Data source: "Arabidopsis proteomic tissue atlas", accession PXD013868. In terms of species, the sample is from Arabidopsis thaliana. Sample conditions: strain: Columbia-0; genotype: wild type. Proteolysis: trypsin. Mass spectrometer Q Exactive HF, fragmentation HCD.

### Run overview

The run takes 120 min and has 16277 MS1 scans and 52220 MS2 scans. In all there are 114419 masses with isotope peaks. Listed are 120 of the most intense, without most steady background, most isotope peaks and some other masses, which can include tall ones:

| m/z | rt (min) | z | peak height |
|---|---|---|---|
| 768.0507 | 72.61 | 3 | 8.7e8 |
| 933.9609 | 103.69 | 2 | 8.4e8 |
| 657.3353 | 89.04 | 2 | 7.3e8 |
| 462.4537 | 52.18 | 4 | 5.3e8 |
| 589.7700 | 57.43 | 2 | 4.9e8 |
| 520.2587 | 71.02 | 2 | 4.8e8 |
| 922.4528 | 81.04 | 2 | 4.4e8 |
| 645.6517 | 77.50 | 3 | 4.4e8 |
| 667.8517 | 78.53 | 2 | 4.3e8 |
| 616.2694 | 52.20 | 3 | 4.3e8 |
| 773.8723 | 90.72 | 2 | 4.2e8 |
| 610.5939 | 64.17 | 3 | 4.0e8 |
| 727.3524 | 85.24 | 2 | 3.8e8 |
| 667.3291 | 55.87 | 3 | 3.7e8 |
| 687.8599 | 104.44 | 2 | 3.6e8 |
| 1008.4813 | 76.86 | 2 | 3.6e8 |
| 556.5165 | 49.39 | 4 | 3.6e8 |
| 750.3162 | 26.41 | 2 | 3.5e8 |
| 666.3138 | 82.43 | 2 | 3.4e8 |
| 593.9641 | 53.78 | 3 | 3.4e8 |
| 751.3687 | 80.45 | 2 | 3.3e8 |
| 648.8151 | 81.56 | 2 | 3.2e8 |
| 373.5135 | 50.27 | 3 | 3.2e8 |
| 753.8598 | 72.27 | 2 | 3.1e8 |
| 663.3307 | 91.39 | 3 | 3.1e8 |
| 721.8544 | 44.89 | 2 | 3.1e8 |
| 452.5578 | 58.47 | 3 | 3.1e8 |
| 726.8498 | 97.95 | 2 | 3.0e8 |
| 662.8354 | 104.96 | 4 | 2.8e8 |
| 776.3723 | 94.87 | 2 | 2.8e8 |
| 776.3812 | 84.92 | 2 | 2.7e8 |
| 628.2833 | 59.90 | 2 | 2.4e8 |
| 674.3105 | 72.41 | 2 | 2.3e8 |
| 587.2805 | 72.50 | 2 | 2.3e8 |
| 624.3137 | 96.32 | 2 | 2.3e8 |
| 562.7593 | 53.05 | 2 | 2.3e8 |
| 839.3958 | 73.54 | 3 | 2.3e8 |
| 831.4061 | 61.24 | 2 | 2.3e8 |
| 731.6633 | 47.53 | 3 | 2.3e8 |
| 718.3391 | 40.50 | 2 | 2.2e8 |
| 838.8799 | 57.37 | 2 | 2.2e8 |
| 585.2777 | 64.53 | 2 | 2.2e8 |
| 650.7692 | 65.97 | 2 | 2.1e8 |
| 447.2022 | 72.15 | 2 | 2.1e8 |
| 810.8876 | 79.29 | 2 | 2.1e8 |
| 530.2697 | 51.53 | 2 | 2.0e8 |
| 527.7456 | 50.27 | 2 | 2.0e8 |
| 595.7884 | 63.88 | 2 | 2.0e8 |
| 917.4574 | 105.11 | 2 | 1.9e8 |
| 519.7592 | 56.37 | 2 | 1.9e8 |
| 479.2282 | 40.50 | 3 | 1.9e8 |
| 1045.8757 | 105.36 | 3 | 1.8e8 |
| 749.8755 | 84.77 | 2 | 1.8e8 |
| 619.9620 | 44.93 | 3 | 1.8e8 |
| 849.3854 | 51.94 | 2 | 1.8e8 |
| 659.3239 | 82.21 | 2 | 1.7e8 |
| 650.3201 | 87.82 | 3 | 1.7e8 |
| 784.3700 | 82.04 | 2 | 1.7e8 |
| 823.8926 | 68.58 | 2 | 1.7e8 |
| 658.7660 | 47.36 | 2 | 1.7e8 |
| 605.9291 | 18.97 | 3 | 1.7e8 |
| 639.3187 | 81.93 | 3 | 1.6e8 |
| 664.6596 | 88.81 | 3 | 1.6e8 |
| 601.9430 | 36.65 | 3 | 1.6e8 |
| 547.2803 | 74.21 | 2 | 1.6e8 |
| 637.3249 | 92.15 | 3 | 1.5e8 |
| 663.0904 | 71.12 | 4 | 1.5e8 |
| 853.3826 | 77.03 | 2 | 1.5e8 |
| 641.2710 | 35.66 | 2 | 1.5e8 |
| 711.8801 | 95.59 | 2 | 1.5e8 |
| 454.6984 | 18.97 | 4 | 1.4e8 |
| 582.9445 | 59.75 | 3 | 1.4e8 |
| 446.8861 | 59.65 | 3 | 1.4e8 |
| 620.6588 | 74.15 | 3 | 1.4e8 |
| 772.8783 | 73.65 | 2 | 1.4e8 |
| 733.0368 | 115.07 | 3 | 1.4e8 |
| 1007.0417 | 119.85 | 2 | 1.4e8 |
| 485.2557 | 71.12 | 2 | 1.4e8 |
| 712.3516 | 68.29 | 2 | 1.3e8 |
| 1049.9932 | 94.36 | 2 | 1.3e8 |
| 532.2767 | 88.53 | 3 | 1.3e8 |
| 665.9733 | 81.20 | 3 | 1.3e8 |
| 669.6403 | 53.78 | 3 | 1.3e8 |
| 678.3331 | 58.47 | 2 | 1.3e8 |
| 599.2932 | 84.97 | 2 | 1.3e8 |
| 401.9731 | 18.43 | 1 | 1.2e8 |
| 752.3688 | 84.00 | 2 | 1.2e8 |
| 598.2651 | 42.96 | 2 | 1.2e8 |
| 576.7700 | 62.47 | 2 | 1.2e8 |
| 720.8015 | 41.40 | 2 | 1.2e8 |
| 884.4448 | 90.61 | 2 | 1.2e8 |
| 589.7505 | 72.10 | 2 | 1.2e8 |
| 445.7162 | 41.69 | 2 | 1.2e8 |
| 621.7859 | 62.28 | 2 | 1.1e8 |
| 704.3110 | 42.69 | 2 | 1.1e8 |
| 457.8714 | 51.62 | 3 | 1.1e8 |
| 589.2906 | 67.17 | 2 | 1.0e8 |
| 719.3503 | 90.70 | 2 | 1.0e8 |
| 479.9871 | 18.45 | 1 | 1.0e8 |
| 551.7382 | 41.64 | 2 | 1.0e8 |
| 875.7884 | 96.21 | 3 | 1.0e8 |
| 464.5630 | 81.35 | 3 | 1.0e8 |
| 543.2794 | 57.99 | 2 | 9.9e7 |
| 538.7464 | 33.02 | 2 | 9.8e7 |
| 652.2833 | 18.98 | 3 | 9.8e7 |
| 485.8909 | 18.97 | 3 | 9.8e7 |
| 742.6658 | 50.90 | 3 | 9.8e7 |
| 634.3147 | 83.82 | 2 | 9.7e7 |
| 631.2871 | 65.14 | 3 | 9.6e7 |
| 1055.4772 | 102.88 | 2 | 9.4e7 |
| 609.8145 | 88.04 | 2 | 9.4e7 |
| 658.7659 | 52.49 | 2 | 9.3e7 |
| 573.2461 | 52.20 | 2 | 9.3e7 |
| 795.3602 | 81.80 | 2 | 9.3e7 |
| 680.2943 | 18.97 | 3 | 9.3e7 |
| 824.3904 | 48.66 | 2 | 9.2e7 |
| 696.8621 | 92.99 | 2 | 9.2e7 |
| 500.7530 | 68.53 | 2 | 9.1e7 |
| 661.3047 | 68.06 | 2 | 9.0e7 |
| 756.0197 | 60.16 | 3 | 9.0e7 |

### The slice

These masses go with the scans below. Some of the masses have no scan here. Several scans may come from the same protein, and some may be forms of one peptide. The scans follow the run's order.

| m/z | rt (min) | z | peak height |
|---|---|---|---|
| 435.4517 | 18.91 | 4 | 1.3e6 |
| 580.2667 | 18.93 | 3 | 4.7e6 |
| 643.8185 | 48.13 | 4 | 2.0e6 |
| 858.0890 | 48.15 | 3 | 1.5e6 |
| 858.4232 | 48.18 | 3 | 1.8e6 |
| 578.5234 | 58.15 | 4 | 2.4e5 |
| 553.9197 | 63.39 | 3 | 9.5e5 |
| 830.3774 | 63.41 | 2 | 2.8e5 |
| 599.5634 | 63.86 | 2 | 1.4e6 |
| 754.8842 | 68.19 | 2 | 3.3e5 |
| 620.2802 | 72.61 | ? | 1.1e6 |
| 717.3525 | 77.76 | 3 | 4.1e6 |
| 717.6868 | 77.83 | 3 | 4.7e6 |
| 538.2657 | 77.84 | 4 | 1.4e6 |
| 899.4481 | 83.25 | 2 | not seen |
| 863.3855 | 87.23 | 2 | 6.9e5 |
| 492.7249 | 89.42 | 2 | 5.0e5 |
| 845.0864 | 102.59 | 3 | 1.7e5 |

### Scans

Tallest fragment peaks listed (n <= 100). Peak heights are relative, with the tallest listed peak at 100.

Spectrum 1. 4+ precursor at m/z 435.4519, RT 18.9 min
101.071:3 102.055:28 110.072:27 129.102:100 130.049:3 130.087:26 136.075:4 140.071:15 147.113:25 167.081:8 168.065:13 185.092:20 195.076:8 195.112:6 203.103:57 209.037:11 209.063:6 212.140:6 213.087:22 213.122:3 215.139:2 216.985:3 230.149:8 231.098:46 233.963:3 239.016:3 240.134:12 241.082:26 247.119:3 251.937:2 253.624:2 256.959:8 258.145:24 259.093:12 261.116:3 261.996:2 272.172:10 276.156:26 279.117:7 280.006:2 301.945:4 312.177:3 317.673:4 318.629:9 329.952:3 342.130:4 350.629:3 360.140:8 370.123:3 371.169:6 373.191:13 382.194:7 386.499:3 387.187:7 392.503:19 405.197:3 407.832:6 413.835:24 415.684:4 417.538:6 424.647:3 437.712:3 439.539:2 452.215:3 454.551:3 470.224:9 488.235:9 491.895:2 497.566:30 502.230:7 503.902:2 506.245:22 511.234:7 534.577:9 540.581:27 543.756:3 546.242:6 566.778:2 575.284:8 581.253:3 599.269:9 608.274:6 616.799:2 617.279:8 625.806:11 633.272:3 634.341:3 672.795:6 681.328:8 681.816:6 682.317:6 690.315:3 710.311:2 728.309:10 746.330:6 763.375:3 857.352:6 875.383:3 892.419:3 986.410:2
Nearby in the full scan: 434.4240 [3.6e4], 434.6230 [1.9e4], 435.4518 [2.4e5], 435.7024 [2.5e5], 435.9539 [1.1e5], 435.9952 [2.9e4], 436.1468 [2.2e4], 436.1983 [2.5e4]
Peaks accounted for:
  102.055 E immonium
  129.102 y(1)-H2O
  130.087 y(1)-NH3
  147.113 y(1)
  203.103 y(3)++
  213.087 b(2)-H2O
  231.098 b(2)
  253.624 y(4)++
  258.145 y(2)-H2O
  276.156 y(2)
  317.673 y(5)++
  342.130 b(3)-H2O
  360.140 b(3)
  373.191 y(6)-H2O++
  382.194 y(6)++
  387.187 y(3)-H2O
  405.197 y(3)
  417.538 y(10)+++
  437.712 y(7)-H2O++
  488.235 y(4)-H2O
  502.230 y(8)-H2O++
  506.245 y(4)
  511.234 y(8)++
  566.778 y(9)-NH3++
  575.284 y(9)++
  608.274 b(10)-H2O++
  616.799 y(10)-H2O++
  617.279 b(10)++
  625.806 y(10)++
  634.341 y(5)
  681.328 y(11)-H2O++
  681.816 y(11)-NH3++
  682.317 y(11)-NH3++ isotope
  746.330 y(12)-NH3++
  763.375 y(6)
  875.383 y(7)-NH3
  892.419 y(7)
Candidate: TEEETKEEEKTEEK
ID confidence: high, 99%
Protein: Patellin-1 (PATL1, Q56WK6)

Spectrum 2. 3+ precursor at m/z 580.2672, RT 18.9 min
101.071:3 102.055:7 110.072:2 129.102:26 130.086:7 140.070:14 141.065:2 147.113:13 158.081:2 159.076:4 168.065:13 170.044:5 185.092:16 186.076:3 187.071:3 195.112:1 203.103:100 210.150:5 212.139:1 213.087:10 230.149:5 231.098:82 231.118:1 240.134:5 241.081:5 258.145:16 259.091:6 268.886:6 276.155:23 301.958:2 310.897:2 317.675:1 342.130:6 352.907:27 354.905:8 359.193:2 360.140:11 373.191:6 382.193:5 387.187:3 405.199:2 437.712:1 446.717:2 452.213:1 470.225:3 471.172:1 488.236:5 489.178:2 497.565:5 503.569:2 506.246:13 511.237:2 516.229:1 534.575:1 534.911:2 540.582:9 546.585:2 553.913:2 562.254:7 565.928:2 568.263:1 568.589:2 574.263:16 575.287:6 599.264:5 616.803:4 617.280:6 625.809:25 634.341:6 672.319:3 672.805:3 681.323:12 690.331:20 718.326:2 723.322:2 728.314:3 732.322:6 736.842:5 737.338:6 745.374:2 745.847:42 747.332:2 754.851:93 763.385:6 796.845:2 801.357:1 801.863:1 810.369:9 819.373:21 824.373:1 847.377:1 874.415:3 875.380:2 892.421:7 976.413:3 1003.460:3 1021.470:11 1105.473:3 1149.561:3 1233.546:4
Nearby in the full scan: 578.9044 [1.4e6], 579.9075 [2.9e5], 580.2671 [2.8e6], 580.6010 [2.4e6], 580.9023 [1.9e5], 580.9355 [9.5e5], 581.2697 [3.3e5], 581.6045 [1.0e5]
The same neutral mass as scan 1, at another charge and at about the same time. The peaks in common include scan 1's y(5), y(5)++, y(6), y(6)++, y(7), y(8)++, y(9)++ and y(10)++.
Peaks accounted for:
  102.055 E immonium
  129.102 y(1)-H2O
  130.086 y(1)-NH3
  147.113 y(1)
  203.103 y(3)++
  212.139 internal-TK-H2O
  213.087 b(2)-H2O
  230.149 internal-TK
  231.098 b(2)
  241.081 internal-EE-H2O
  258.145 y(2)-H2O
  259.091 internal-EE
  276.155 y(2)
  317.675 y(5)++
  342.130 b(3)-H2O
  359.193 internal-ETK
  360.140 b(3)
  373.191 y(6)-H2O++
  382.193 y(6)++
  387.187 y(3)-H2O
  405.199 y(3)
  437.712 y(7)-H2O++
  446.717 y(7)++
  471.172 b(4)-H2O
  488.236 y(4)-H2O
  489.178 b(4)
  503.569 y(12)+++
  506.246 y(4)
  511.237 y(8)++
  516.229 internal-KEEE
  546.585 y(13)+++
  574.263 p-H2O+++
  575.287 y(9)++
  616.803 y(10)-H2O++
  617.280 b(10)++
  625.809 y(10)++
  634.341 y(5)
  681.323 y(11)-H2O++
  690.331 y(11)++
  718.326 b(6)
  723.322 b(12)-H2O++
  732.322 b(12)++
  745.374 y(6)-H2O
  745.847 y(12)-H2O++
  754.851 y(12)++
  763.385 y(6)
  796.845 b(13)++
  810.369 y(13)-H2O++
  819.373 y(13)++
  847.377 b(7)
  874.415 y(7)-H2O
  892.421 y(7)
  976.413 b(8)
  1003.460 y(8)-H2O
  1021.470 y(8)
  1149.561 y(9)
  1233.546 b(10)
Candidate: TEEETKEEEKTEEK
ID confidence: high, 99%
Protein: Patellin-1 (PATL1, Q56WK6)

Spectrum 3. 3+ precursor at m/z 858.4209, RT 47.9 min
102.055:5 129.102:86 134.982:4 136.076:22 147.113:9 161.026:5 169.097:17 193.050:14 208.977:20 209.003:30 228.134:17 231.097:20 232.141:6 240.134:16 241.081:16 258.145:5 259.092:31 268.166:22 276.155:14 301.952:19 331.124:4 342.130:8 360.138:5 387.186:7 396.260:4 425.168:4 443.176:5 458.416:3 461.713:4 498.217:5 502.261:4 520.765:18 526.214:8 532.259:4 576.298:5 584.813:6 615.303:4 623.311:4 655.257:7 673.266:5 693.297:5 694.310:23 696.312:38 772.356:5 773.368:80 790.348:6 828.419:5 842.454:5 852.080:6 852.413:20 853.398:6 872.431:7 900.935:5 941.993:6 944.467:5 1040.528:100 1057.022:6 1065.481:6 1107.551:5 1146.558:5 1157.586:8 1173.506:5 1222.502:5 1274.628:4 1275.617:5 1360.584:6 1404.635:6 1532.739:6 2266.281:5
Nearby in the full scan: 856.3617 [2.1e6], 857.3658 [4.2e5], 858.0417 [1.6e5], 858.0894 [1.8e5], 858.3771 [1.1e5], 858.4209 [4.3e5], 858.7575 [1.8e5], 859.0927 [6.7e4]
Peaks accounted for:
  102.055 a(1)
  129.102 y(1)-H2O
  147.113 y(1)
  169.097 internal-PA
  231.097 a(2)
  240.134 internal-PAA
  241.081 b(2)-H2O
  258.145 y(2)-H2O
  259.092 b(2)
  268.166 internal-PAV
  276.155 y(2)
  342.130 b(3)-H2O
  360.138 b(3)
  387.186 y(7)++
  396.260 internal-KPAV
  443.176 b(4)-H2O
  498.217 internal-PAAEE
  520.765 y(10)++
  576.298 y(11)-NH3++
  584.813 y(11)++
  673.266 b(6)-H2O
  694.310 b(12)-NH3++
  773.368 y(7)
  790.348 b(7)
  852.080 p-H2O+++
  852.413 p-NH3+++
  872.431 y(8)
  1040.528 y(10)
  1146.558 b(10)
  1157.586 y(21)++
  1404.635 b(12)
  1532.739 b(13)
Candidate: EETTTEVKVEEEKPAVPAAEEEK with an M+1 precursor
ID confidence: high, 99%
Protein: Patellin-1 (PATL1, Q56WK6)

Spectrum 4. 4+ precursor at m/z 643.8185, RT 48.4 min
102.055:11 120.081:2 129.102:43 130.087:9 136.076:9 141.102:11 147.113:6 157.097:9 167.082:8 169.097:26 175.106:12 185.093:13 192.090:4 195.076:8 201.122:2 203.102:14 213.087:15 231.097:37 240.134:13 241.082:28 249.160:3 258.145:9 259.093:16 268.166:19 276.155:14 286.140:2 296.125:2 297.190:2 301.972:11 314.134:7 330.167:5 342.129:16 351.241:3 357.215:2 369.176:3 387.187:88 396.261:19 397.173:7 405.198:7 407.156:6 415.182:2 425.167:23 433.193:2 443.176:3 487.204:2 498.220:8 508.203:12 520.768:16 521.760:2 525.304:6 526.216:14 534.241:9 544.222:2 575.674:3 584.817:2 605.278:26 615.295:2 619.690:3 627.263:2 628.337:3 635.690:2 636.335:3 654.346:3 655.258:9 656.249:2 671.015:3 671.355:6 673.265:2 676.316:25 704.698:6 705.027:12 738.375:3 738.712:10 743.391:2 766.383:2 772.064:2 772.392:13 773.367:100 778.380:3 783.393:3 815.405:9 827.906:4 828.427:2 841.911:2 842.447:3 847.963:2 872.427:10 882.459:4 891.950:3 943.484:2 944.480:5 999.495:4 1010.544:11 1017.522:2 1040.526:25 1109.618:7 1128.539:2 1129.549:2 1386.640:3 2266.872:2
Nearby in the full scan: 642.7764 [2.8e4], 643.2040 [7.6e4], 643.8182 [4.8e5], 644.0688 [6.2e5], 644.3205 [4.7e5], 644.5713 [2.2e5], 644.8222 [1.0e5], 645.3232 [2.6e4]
Peaks accounted for:
  102.055 a(1)
  129.102 y(1)-H2O
  130.087 y(1)-NH3
  141.102 internal-PA-CO
  147.113 y(1)
  169.097 internal-PA
  203.102 y(3)++
  231.097 a(2)
  240.134 internal-PAA
  241.082 b(2)-H2O
  258.145 y(2)-H2O
  259.093 b(2)
  268.166 internal-PAV
  276.155 y(2)
  297.190 internal-KPA
  330.167 internal-TEV
  342.129 b(3)-H2O
  357.215 internal-EVK
  369.176 internal-PAAE
  387.187 y(7)++
  396.261 internal-KPAV
  405.198 y(3)
  433.193 internal-ETTT
  443.176 b(4)-H2O
  487.204 internal-VEEE
  498.220 internal-PAAEE
  520.768 y(10)++
  534.241 y(4)
  544.222 b(5)-H2O
  584.817 y(11)++
  605.278 y(5)
  627.263 internal-PAAEEE
  671.015 y(18)+++
  671.355 y(18)+++ isotope
  673.265 b(6)-H2O
  676.316 y(6)
  704.698 y(19)+++
  705.027 y(19)+++ isotope
  738.375 y(20)+++
  766.383 b(21)+++
  772.064 y(21)+++
  773.367 y(7)
  778.380 y(14)++
  815.405 b(14)++
  827.906 y(15)++
  841.911 b(15)-H2O++
  872.427 y(8)
  891.950 y(16)++
  943.484 y(9)
  999.495 b(9)-H2O
  1017.522 b(9)
  1040.526 y(10)
  1128.539 b(10)-H2O
  1129.549 b(10)-H2O isotope
  1386.640 b(12)-H2O
Candidate: EETTTEVKVEEEKPAVPAAEEEK
ID confidence: high, 99%
Protein: Patellin-1 (PATL1, Q56WK6)

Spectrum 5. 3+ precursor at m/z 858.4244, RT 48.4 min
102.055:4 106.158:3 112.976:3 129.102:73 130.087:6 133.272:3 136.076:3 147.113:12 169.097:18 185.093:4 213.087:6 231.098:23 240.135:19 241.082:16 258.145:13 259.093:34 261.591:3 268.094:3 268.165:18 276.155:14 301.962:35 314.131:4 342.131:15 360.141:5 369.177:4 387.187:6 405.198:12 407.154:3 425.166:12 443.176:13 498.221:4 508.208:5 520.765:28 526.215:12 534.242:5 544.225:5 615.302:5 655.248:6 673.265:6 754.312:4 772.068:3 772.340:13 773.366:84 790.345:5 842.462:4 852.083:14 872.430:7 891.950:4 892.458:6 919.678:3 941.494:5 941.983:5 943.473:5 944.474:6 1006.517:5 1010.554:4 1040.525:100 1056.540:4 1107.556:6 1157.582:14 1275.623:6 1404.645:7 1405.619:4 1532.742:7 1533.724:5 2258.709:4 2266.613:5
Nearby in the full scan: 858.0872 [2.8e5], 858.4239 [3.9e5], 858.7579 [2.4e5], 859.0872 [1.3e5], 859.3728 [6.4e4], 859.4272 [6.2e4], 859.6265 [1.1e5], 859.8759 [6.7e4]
Peaks accounted for:
  102.055 a(1)
  129.102 y(1)-H2O
  130.087 y(1)-NH3
  147.113 y(1)
  169.097 internal-PA
  231.098 a(2)
  240.135 internal-PAA
  241.082 b(2)-H2O
  258.145 y(2)-H2O
  259.093 b(2)
  268.165 internal-PAV
  276.155 y(2)
  342.131 b(3)-H2O
  360.141 b(3)
  369.177 internal-PAAE
  387.187 y(7)++
  405.198 y(3)
  443.176 b(4)-H2O
  498.221 internal-PAAEE
  520.765 y(10)++
  534.242 y(4)
  544.225 b(5)-H2O
  673.265 b(6)-H2O
  772.340 b(7)-H2O
  773.366 y(7)
  790.345 b(7)
  852.083 p-H2O+++
  872.430 y(8)
  891.950 y(16)++
  892.458 y(16)++ isotope
  941.494 y(17)++
  943.473 y(9)
  944.474 y(9) isotope
  1040.525 y(10)
  1056.540 y(19)++
  1157.582 y(21)++
  1404.645 b(12)
  1532.742 b(13)
Candidate: EETTTEVKVEEEKPAVPAAEEEK with an M+1 precursor
ID confidence: high, 99%
Protein: Patellin-1 (PATL1, Q56WK6)

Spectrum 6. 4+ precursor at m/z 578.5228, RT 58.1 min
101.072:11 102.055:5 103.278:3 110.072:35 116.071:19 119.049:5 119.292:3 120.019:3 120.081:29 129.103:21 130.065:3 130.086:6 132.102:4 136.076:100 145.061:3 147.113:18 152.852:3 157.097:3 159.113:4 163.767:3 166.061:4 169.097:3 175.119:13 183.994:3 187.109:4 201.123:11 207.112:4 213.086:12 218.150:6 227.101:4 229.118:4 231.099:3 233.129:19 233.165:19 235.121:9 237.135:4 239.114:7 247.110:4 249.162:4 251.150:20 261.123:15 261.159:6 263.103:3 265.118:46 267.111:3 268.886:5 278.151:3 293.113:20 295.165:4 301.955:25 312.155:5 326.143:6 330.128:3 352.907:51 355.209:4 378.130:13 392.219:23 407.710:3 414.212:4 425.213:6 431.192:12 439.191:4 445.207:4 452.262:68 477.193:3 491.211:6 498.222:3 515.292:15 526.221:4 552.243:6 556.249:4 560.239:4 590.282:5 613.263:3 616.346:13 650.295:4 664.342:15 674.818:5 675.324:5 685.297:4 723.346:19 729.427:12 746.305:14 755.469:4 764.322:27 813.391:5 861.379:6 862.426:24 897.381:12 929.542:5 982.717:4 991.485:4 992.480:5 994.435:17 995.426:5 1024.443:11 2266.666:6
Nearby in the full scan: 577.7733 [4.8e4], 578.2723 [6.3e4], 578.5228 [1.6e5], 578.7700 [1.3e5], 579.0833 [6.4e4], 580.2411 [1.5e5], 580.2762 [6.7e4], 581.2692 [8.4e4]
Peaks accounted for:
  102.055 E immonium
  110.072 H immonium
  120.081 F immonium
  129.103 y(1)-H2O
  130.086 y(1)-NH3
  136.076 Y immonium
  147.113 y(1)
  201.123 y(2)-NH3
  218.150 y(2)
  233.165 a(2)
  261.159 b(2)
  330.128 internal-DDV
  355.209 y(3)
  378.130 internal-FDD
  452.262 y(4)
  491.211 b(4)
  556.249 internal-PASYH
  590.282 b(5)
  664.342 y(6)
  674.818 y(12)++
  675.324 y(12)++ isotope
  685.297 internal-PASYHE
  723.346 y(13)++
Candidate: LFDDVSTSPPASYHEPDPHAK with an M+1 precursor
ID confidence: high, 99%
Protein: Regulator of Vps4 activity in the MVB pathway protein (ISTL5, F4ITF9)

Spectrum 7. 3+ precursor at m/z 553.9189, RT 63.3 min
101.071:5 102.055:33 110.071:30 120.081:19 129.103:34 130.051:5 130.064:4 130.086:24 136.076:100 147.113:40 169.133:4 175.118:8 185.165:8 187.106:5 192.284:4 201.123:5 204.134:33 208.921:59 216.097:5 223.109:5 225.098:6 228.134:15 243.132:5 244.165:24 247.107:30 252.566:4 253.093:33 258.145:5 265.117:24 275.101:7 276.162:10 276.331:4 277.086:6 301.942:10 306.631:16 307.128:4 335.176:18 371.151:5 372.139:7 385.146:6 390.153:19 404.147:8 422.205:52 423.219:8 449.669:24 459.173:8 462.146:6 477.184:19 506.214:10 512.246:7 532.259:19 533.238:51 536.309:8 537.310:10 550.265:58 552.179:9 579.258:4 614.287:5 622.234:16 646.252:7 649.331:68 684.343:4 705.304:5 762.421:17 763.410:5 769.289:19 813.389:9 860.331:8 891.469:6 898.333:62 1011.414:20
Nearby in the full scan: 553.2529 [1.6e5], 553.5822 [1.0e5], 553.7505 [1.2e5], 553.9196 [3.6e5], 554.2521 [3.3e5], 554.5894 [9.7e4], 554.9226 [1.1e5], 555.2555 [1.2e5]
Peaks accounted for:
  101.071 Q immonium
  102.055 E immonium
  110.071 H immonium
  129.103 y(1)-H2O
  130.086 y(1)-NH3
  136.076 Y immonium
  147.113 y(1)
  187.106 y(2)-NH3
  204.134 y(2)
  216.097 internal-QS
  225.098 a(2)
  228.134 internal-VQ
  243.132 internal-EL
  253.093 b(2)
  335.176 y(3)
  372.139 b(3)-H2O
  385.146 b(6)++
  390.153 b(3)
  422.205 y(4)
  449.669 b(7)++
  459.173 b(4)-H2O
  477.184 b(4)
  506.214 b(8)++
  532.259 y(5)-H2O
  533.238 y(5)-NH3
  550.265 y(5)
  622.234 b(5)-H2O
  649.331 y(6)
  762.421 y(7)
  769.289 b(6)
  891.469 y(8)
  898.333 b(7)
  1011.414 b(8)
Candidate: DHHSYEELVQSMGK
ID confidence: high, 99%
Protein: Protein EDS1 (EDS1, Q9SU72)

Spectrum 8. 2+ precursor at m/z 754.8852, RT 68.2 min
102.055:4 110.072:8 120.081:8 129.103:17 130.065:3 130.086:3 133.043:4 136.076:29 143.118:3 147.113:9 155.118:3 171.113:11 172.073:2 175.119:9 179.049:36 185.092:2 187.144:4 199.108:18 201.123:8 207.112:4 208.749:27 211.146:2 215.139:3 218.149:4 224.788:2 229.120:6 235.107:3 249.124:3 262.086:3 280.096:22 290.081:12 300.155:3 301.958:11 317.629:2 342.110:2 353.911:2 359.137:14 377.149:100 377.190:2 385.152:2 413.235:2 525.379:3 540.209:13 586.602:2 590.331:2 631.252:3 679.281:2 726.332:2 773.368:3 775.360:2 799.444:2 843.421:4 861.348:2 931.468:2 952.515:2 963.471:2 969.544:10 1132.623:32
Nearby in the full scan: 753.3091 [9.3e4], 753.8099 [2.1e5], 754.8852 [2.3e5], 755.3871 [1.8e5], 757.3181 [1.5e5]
Peaks accounted for:
  133.043 C(cam) immonium
  136.076 Y immonium
  143.118 internal-VA-CO
  171.113 internal-VA
  179.049 y(1)
  199.108 internal-PT
  207.112 internal-AY-CO
  211.146 b(2)-NH3
  235.107 internal-AY
  262.086 y(2)-H2O
  280.096 y(2)
  359.137 y(3)-H2O
  377.149 y(3)
  525.379 b(5)
  540.209 y(4)
  799.444 b(7)
  952.515 b(9)-NH3
  969.544 b(9)
  1132.623 b(10)
Candidate: KVLLAC[Carbamidomethyl]NVAYPTC[Carbamidomethyl]
ID confidence: high, 99%
Protein: At1g66850 (At1g66850, Q9C9N7)

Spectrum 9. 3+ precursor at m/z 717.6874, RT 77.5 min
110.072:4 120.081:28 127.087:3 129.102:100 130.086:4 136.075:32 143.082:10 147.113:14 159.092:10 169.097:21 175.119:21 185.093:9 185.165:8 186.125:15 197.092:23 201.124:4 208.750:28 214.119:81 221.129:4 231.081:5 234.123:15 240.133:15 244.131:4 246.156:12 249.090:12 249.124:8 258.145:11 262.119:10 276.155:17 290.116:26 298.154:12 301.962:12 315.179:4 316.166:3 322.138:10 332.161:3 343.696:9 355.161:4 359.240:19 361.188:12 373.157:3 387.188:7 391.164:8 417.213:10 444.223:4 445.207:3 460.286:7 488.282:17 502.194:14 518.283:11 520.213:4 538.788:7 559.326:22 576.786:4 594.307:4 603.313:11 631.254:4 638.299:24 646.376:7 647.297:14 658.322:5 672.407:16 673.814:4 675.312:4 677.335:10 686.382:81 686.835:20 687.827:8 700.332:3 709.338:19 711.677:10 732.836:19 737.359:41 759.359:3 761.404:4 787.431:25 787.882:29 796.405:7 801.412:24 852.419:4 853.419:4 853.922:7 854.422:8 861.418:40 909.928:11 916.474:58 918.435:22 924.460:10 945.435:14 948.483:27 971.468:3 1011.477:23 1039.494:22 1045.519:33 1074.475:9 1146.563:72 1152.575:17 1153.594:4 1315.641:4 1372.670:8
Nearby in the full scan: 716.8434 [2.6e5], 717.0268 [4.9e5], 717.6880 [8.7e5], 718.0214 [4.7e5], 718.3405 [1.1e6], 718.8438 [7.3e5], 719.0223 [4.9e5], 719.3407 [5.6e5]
Peaks accounted for:
  120.081 F immonium
  159.092 W immonium
  175.119 y(1)
  298.154 b(2)-NH3
  315.179 b(2)
  343.696 y(6)++
  359.240 y(3)
  387.188 internal-DSIA
  444.223 b(3)
  460.286 y(4)
  538.788 y(9)++
  594.307 y(10)-H2O++
  603.313 y(10)++
  675.312 b(11)++
  686.382 y(6)
  687.827 y(12)-NH3++
  711.677 p-NH3+++
  732.836 b(12)++
  759.359 b(6)
  787.882 y(14)-NH3++
  796.405 y(14)++
  801.412 y(7)
  853.922 y(15)++
  854.422 y(15)++ isotope
  909.928 y(16)-NH3++
  918.435 y(16)++
  945.435 b(8)
  948.483 y(8)
  1011.477 y(17)++
  1074.475 b(9)
Candidate: KWEDSIADEKFDPETALR with an M+1 precursor
ID confidence: high, 99%
Protein: MLO-like protein 1 (MLO1, O49621)

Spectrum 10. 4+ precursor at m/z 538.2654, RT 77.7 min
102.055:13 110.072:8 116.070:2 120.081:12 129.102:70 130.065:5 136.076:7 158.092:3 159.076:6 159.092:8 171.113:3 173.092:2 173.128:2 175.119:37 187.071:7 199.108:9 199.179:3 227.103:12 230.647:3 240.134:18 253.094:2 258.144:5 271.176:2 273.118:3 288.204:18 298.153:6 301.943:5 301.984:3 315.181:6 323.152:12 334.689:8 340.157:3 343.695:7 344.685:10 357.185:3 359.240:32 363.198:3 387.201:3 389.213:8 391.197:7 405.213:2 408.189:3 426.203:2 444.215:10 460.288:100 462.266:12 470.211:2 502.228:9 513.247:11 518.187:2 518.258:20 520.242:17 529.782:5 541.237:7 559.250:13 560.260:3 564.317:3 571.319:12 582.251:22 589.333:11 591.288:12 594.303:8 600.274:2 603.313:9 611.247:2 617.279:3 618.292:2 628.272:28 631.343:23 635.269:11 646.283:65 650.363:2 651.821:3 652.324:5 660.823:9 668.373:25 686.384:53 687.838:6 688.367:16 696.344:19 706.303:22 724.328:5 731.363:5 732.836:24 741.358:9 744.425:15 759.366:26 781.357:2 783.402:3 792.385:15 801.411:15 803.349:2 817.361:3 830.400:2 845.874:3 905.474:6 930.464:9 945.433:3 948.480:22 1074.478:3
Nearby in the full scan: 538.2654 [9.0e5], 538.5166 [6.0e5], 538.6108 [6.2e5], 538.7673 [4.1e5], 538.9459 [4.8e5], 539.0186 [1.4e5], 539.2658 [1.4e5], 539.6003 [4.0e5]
Peaks accounted for:
  102.055 E immonium
  120.081 F immonium
  158.092 b(2)++
  159.076 internal-AD-CO
  159.092 W immonium
  173.092 internal-TA
  175.119 y(1)
  187.071 internal-AD
  199.108 internal-PE-CO
  227.103 internal-PE
  230.647 y(4)++
  240.134 internal-EK-H2O
  258.144 internal-EK
  271.176 y(2)-NH3
  288.204 y(2)
  298.153 b(2)-NH3
  315.181 b(2)
  334.689 y(6)-H2O++
  343.695 y(6)++
  359.240 y(3)
  387.201 internal-EKF-H2O
  391.197 internal-KFD
  405.213 internal-EKF
  460.288 y(4)
  518.187 internal-WEDS
  520.242 internal-DEKF
  529.782 y(9)-H2O++
  541.237 b(4)-H2O
  559.250 b(4)
  571.319 y(5)-H2O
  589.333 y(5)
  594.303 y(10)-H2O++
  603.313 y(10)++
  618.292 a(5)
  628.272 b(5)-H2O
  646.283 b(5)
  651.821 y(11)-H2O++
  660.823 y(11)++
  668.373 y(6)-H2O
  686.384 y(6)
  696.344 y(12)++
  724.328 b(12)-NH3++
  732.836 b(12)++
  741.358 b(6)-H2O
  759.366 b(6)
  781.357 b(13)++
  783.402 y(7)-H2O
  801.411 y(7)
  830.400 b(7)
  930.464 y(8)-H2O
  945.433 b(8)
  948.480 y(8)
  1074.478 b(9)
Candidate: KWEDSIADEKFDPETALR
ID confidence: high, 99%
Protein: MLO-like protein 1 (MLO1, O49621)

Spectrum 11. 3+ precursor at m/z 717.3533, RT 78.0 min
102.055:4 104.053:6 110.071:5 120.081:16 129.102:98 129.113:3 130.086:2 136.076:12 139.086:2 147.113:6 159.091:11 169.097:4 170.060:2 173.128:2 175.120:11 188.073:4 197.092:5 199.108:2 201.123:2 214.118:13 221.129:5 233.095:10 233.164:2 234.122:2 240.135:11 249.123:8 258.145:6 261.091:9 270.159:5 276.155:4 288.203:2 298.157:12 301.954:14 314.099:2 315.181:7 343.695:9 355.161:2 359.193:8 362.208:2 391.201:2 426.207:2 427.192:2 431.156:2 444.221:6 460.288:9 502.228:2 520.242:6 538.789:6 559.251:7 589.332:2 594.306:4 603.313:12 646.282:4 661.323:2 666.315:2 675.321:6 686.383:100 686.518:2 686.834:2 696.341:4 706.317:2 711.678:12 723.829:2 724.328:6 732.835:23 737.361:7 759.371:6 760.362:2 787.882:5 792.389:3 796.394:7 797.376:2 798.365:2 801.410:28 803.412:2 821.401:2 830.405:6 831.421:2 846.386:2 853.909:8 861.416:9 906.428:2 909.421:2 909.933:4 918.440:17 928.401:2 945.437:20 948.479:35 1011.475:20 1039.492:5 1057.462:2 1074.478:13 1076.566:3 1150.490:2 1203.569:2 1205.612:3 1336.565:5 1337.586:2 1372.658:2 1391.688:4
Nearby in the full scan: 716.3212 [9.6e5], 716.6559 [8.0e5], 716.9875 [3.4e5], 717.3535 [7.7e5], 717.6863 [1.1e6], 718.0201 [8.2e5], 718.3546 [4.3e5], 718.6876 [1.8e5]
Same neutral mass as scan 10, in a different charge state and at about the same time. Recurring here: that scan's y(4), y(5), y(6), y(6)++, y(7), y(8), y(10)++ and y(12)++.
Peaks accounted for:
  102.055 E immonium
  120.081 F immonium
  129.113 R immonium
  159.091 W immonium
  173.128 internal-SI-CO
  175.120 y(1)
  201.123 internal-SI
  240.135 internal-EK-H2O
  258.145 internal-EK
  288.203 y(2)
  298.157 b(2)-NH3
  315.181 b(2)
  343.695 y(6)++
  426.207 b(3)-H2O
  427.192 b(3)-NH3
  431.156 internal-WED
  444.221 b(3)
  460.288 y(4)
  520.242 internal-DEKF
  538.789 y(9)++
  559.251 b(4)
  589.332 y(5)
  594.306 y(10)-H2O++
  603.313 y(10)++
  646.282 b(5)
  666.315 b(11)-H2O++
  675.321 b(11)++
  686.383 y(6)
  696.341 y(12)++
  711.678 p-NH3+++
  723.829 b(12)-H2O++
  724.328 b(12)-NH3++
  732.835 b(12)++
  759.371 b(6)
  787.882 y(14)-NH3++
  796.394 y(14)++
  801.410 y(7)
  830.405 b(7)
  853.909 y(15)++
  909.421 y(16)-H2O++
  909.933 y(16)-NH3++
  918.440 y(16)++
  928.401 b(8)-NH3
  945.437 b(8)
  948.479 y(8)
  1011.475 y(17)++
  1057.462 b(9)-NH3
  1074.478 b(9)
  1076.566 y(9)
  1205.612 y(10)
  1391.688 y(12)
Candidate: KWEDSIADEKFDPETALR
ID confidence: high, 99%
Protein: MLO-like protein 1 (MLO1, O49621)

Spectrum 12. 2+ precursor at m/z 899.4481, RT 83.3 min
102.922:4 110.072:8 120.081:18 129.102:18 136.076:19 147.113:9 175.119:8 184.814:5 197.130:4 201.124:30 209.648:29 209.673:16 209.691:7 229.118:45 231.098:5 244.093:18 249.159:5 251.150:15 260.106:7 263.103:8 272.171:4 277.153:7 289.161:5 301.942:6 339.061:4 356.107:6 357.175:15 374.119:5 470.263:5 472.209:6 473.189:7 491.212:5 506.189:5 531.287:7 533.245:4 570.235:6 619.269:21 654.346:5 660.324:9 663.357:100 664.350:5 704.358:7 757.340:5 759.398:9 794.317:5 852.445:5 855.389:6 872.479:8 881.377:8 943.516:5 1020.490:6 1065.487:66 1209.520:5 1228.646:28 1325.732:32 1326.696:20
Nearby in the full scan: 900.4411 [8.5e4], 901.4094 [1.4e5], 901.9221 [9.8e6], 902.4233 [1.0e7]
Peaks accounted for:
  175.119 y(1)
  201.124 a(2)
  229.118 b(2)
  289.161 y(2)
  356.107 internal-EED-H2O
  357.175 internal-ELN
  374.119 internal-EED
  470.263 internal-PTSAL
  473.189 b(4)
  531.287 y(4)
  570.235 b(5)
  654.346 y(12)-H2O++
  660.324 y(5)
  663.357 y(12)++
  759.398 y(6)
  872.479 y(7)
  943.516 y(8)
  1228.646 y(11)
Candidate: VEEDPPTSALVEELNR
ID confidence: high, 99%
Protein: Probable WRKY transcription factor 40 (WRKY40, Q9SAH7)

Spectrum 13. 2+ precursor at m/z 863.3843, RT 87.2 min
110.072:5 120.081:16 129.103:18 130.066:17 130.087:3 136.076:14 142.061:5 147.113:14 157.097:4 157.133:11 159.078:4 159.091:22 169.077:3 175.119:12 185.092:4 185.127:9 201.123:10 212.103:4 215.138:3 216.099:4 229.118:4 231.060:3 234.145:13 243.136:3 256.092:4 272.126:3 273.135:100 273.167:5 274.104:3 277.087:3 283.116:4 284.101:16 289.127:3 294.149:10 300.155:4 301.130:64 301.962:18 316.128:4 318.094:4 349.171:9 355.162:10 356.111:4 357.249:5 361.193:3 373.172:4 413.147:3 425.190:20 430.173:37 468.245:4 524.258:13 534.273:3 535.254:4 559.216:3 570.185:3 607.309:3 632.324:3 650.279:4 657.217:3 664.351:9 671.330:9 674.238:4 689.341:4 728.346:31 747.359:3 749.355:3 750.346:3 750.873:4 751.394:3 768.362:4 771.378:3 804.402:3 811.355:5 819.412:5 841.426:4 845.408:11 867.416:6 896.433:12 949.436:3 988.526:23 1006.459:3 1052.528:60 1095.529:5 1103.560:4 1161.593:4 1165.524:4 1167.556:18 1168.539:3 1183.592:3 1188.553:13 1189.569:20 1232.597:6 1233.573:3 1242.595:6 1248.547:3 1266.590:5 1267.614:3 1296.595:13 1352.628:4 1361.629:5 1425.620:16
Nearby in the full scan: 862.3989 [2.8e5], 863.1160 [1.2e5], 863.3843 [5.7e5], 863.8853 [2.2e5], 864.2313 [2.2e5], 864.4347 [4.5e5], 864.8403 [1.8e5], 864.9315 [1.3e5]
Peaks accounted for:
  120.081 F immonium
  129.103 y(1)-H2O
  130.087 y(1)-NH3
  147.113 y(1)
  159.091 W immonium
  212.103 internal-PN
  273.135 a(2)
  283.116 b(2)-H2O
  284.101 b(2)-NH3
  294.149 y(2)
  301.130 b(2)
  316.128 internal-WE
  361.193 y(3)-CH4SO
  413.147 b(3)-NH3
  425.190 y(3)
  430.173 b(3)
  524.258 y(4)
  559.216 b(4)
  657.217 b(5)-NH3
  664.351 y(6)-CH4SO
  671.330 y(5)
  674.238 b(5)
  728.346 y(6)
  841.426 y(7)
  988.526 y(9)-CH4SO
  1052.528 y(9)
  1103.560 y(10)-CH4SO
  1167.556 y(10)
  1232.597 y(11)-CH4SO
  1296.595 y(11)
Candidate: NWEEDPNIGFVMM[Oxidation]K
ID confidence: fairly high, 95%
Protein: 3-hydroxyisobutyryl-CoA hydrolase-like protein 1, mitochondrial (At3g60510, Q5XF59)

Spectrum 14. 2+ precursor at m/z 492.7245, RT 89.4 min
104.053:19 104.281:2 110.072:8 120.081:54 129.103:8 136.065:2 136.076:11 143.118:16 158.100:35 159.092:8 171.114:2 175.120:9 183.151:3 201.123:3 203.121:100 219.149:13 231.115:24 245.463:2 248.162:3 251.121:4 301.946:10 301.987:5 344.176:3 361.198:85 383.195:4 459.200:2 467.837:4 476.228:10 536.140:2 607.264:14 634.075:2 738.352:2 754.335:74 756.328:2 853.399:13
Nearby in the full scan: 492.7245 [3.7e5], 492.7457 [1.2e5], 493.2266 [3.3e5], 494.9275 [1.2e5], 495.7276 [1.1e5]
Peaks accounted for:
  104.053 M immonium
  120.081 F immonium
  159.092 W immonium
  175.120 y(1)
  203.121 a(2)
  231.115 b(2)
  344.176 y(2)-NH3
  361.198 y(2)
  459.200 y(3)-NH3
  476.228 y(3)
  607.264 y(4)
  754.335 y(5)
  853.399 y(6)
Candidate: MVFMDWR
ID confidence: high, 99%
Protein: Lycopene beta cyclase, chloroplastic (LCY1, Q38933)

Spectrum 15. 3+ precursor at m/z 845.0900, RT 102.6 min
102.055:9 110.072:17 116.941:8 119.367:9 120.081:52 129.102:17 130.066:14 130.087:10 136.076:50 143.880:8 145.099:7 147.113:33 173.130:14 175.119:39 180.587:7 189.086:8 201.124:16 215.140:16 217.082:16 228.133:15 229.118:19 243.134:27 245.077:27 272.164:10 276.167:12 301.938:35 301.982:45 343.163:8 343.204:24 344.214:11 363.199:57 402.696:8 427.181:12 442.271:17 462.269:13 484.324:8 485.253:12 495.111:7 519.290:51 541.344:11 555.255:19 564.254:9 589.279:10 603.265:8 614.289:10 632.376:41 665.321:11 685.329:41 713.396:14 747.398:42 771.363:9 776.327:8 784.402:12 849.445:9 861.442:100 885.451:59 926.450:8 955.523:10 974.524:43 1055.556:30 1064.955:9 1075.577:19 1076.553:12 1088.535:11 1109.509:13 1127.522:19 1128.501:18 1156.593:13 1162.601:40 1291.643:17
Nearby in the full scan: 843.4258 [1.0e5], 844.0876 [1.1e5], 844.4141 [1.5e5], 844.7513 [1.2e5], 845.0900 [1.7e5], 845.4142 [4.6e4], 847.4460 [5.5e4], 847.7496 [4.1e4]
Peaks accounted for:
  102.055 E immonium
  110.072 H immonium
  120.081 F immonium
  173.130 internal-SI-CO
  175.119 y(1)
  189.086 internal-ST
  201.124 internal-SI
  215.140 internal-TL
  217.082 internal-ES
  228.133 internal-LN
  229.118 internal-LD
  243.134 internal-IE
  276.167 y(2)
  343.163 internal-LND
  363.199 y(3)
  462.269 y(4)
  519.290 y(5)
  555.255 b(10)-H2O++
  564.254 b(10)++
  632.376 y(6)
  685.329 b(12)++
  747.398 y(7)
  861.442 y(8)
  926.450 b(8)
  974.524 y(9)
  1075.577 y(10)
  1109.509 b(10)-H2O
  1127.522 b(10)
  1162.601 y(11)
  1291.643 y(12)
Candidate: LFNHLDGENSIESTLNDLGVSTR with an M+2 precursor
ID confidence: high, 99%
Protein: Protein EDS1 (EDS1, Q9SU72)

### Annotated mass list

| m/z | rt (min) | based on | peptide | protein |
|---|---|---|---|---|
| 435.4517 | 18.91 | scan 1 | TEEETKEEEKTEEK | PATL1 |
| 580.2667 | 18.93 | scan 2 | TEEETKEEEKTEEK | PATL1 |
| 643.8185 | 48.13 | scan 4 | EETTTEVKVEEEKPAVPAAEEEK | PATL1 |
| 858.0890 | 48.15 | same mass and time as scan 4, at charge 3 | EETTTEVKVEEEKPAVPAAEEEK | PATL1 |
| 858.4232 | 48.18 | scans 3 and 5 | EETTTEVKVEEEKPAVPAAEEEK with an M+1 precursor | PATL1 |
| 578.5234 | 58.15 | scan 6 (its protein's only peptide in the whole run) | LFDDVSTSPPASYHEPDPHAK with an M+1 precursor | ISTL5 (rests on one peptide) |
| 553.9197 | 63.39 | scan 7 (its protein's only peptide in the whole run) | DHHSYEELVQSMGK | EDS1 (rests on one peptide) |
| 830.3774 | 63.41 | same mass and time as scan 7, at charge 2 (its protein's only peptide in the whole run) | DHHSYEELVQSMGK | EDS1 (rests on one peptide) |
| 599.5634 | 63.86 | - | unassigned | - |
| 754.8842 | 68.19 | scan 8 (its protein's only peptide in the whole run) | KVLLAC[Carbamidomethyl]NVAYPTC[Carbamidomethyl] | At1g66850 (Q9C9N7) (rests on one peptide) |
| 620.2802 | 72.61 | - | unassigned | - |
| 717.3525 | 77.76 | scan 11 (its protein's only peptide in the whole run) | KWEDSIADEKFDPETALR | MLO1 (rests on one peptide) |
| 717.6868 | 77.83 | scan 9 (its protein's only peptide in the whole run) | KWEDSIADEKFDPETALR with an M+1 precursor | MLO1 (rests on one peptide) |
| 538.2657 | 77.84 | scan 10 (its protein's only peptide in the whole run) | KWEDSIADEKFDPETALR | MLO1 (rests on one peptide) |
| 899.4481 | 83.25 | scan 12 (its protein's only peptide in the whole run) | VEEDPPTSALVEELNR | WRKY40 (rests on one peptide) |
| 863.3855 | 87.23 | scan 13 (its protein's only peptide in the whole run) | NWEEDPNIGFVMM[Oxidation]K | At3g60510 (rests on one peptide) |
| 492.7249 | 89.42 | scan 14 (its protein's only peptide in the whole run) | MVFMDWR | LCY1 (rests on one peptide) |
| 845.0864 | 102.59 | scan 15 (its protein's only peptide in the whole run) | LFNHLDGENSIESTLNDLGVSTR with an M+2 precursor | EDS1 (rests on one peptide) |

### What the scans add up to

- Scans 1, 2, 3, 4 and 5: 2 peptides of Patellin-1 (PATL1, Q56WK6). These scans cover residues 130-143 and 145-167 of its 573 residues.
- Scans 7 and 15: 2 peptides of Protein EDS1 (EDS1, Q9SU72). These scans cover residues 316-329 and 331-353 of its 623 residues.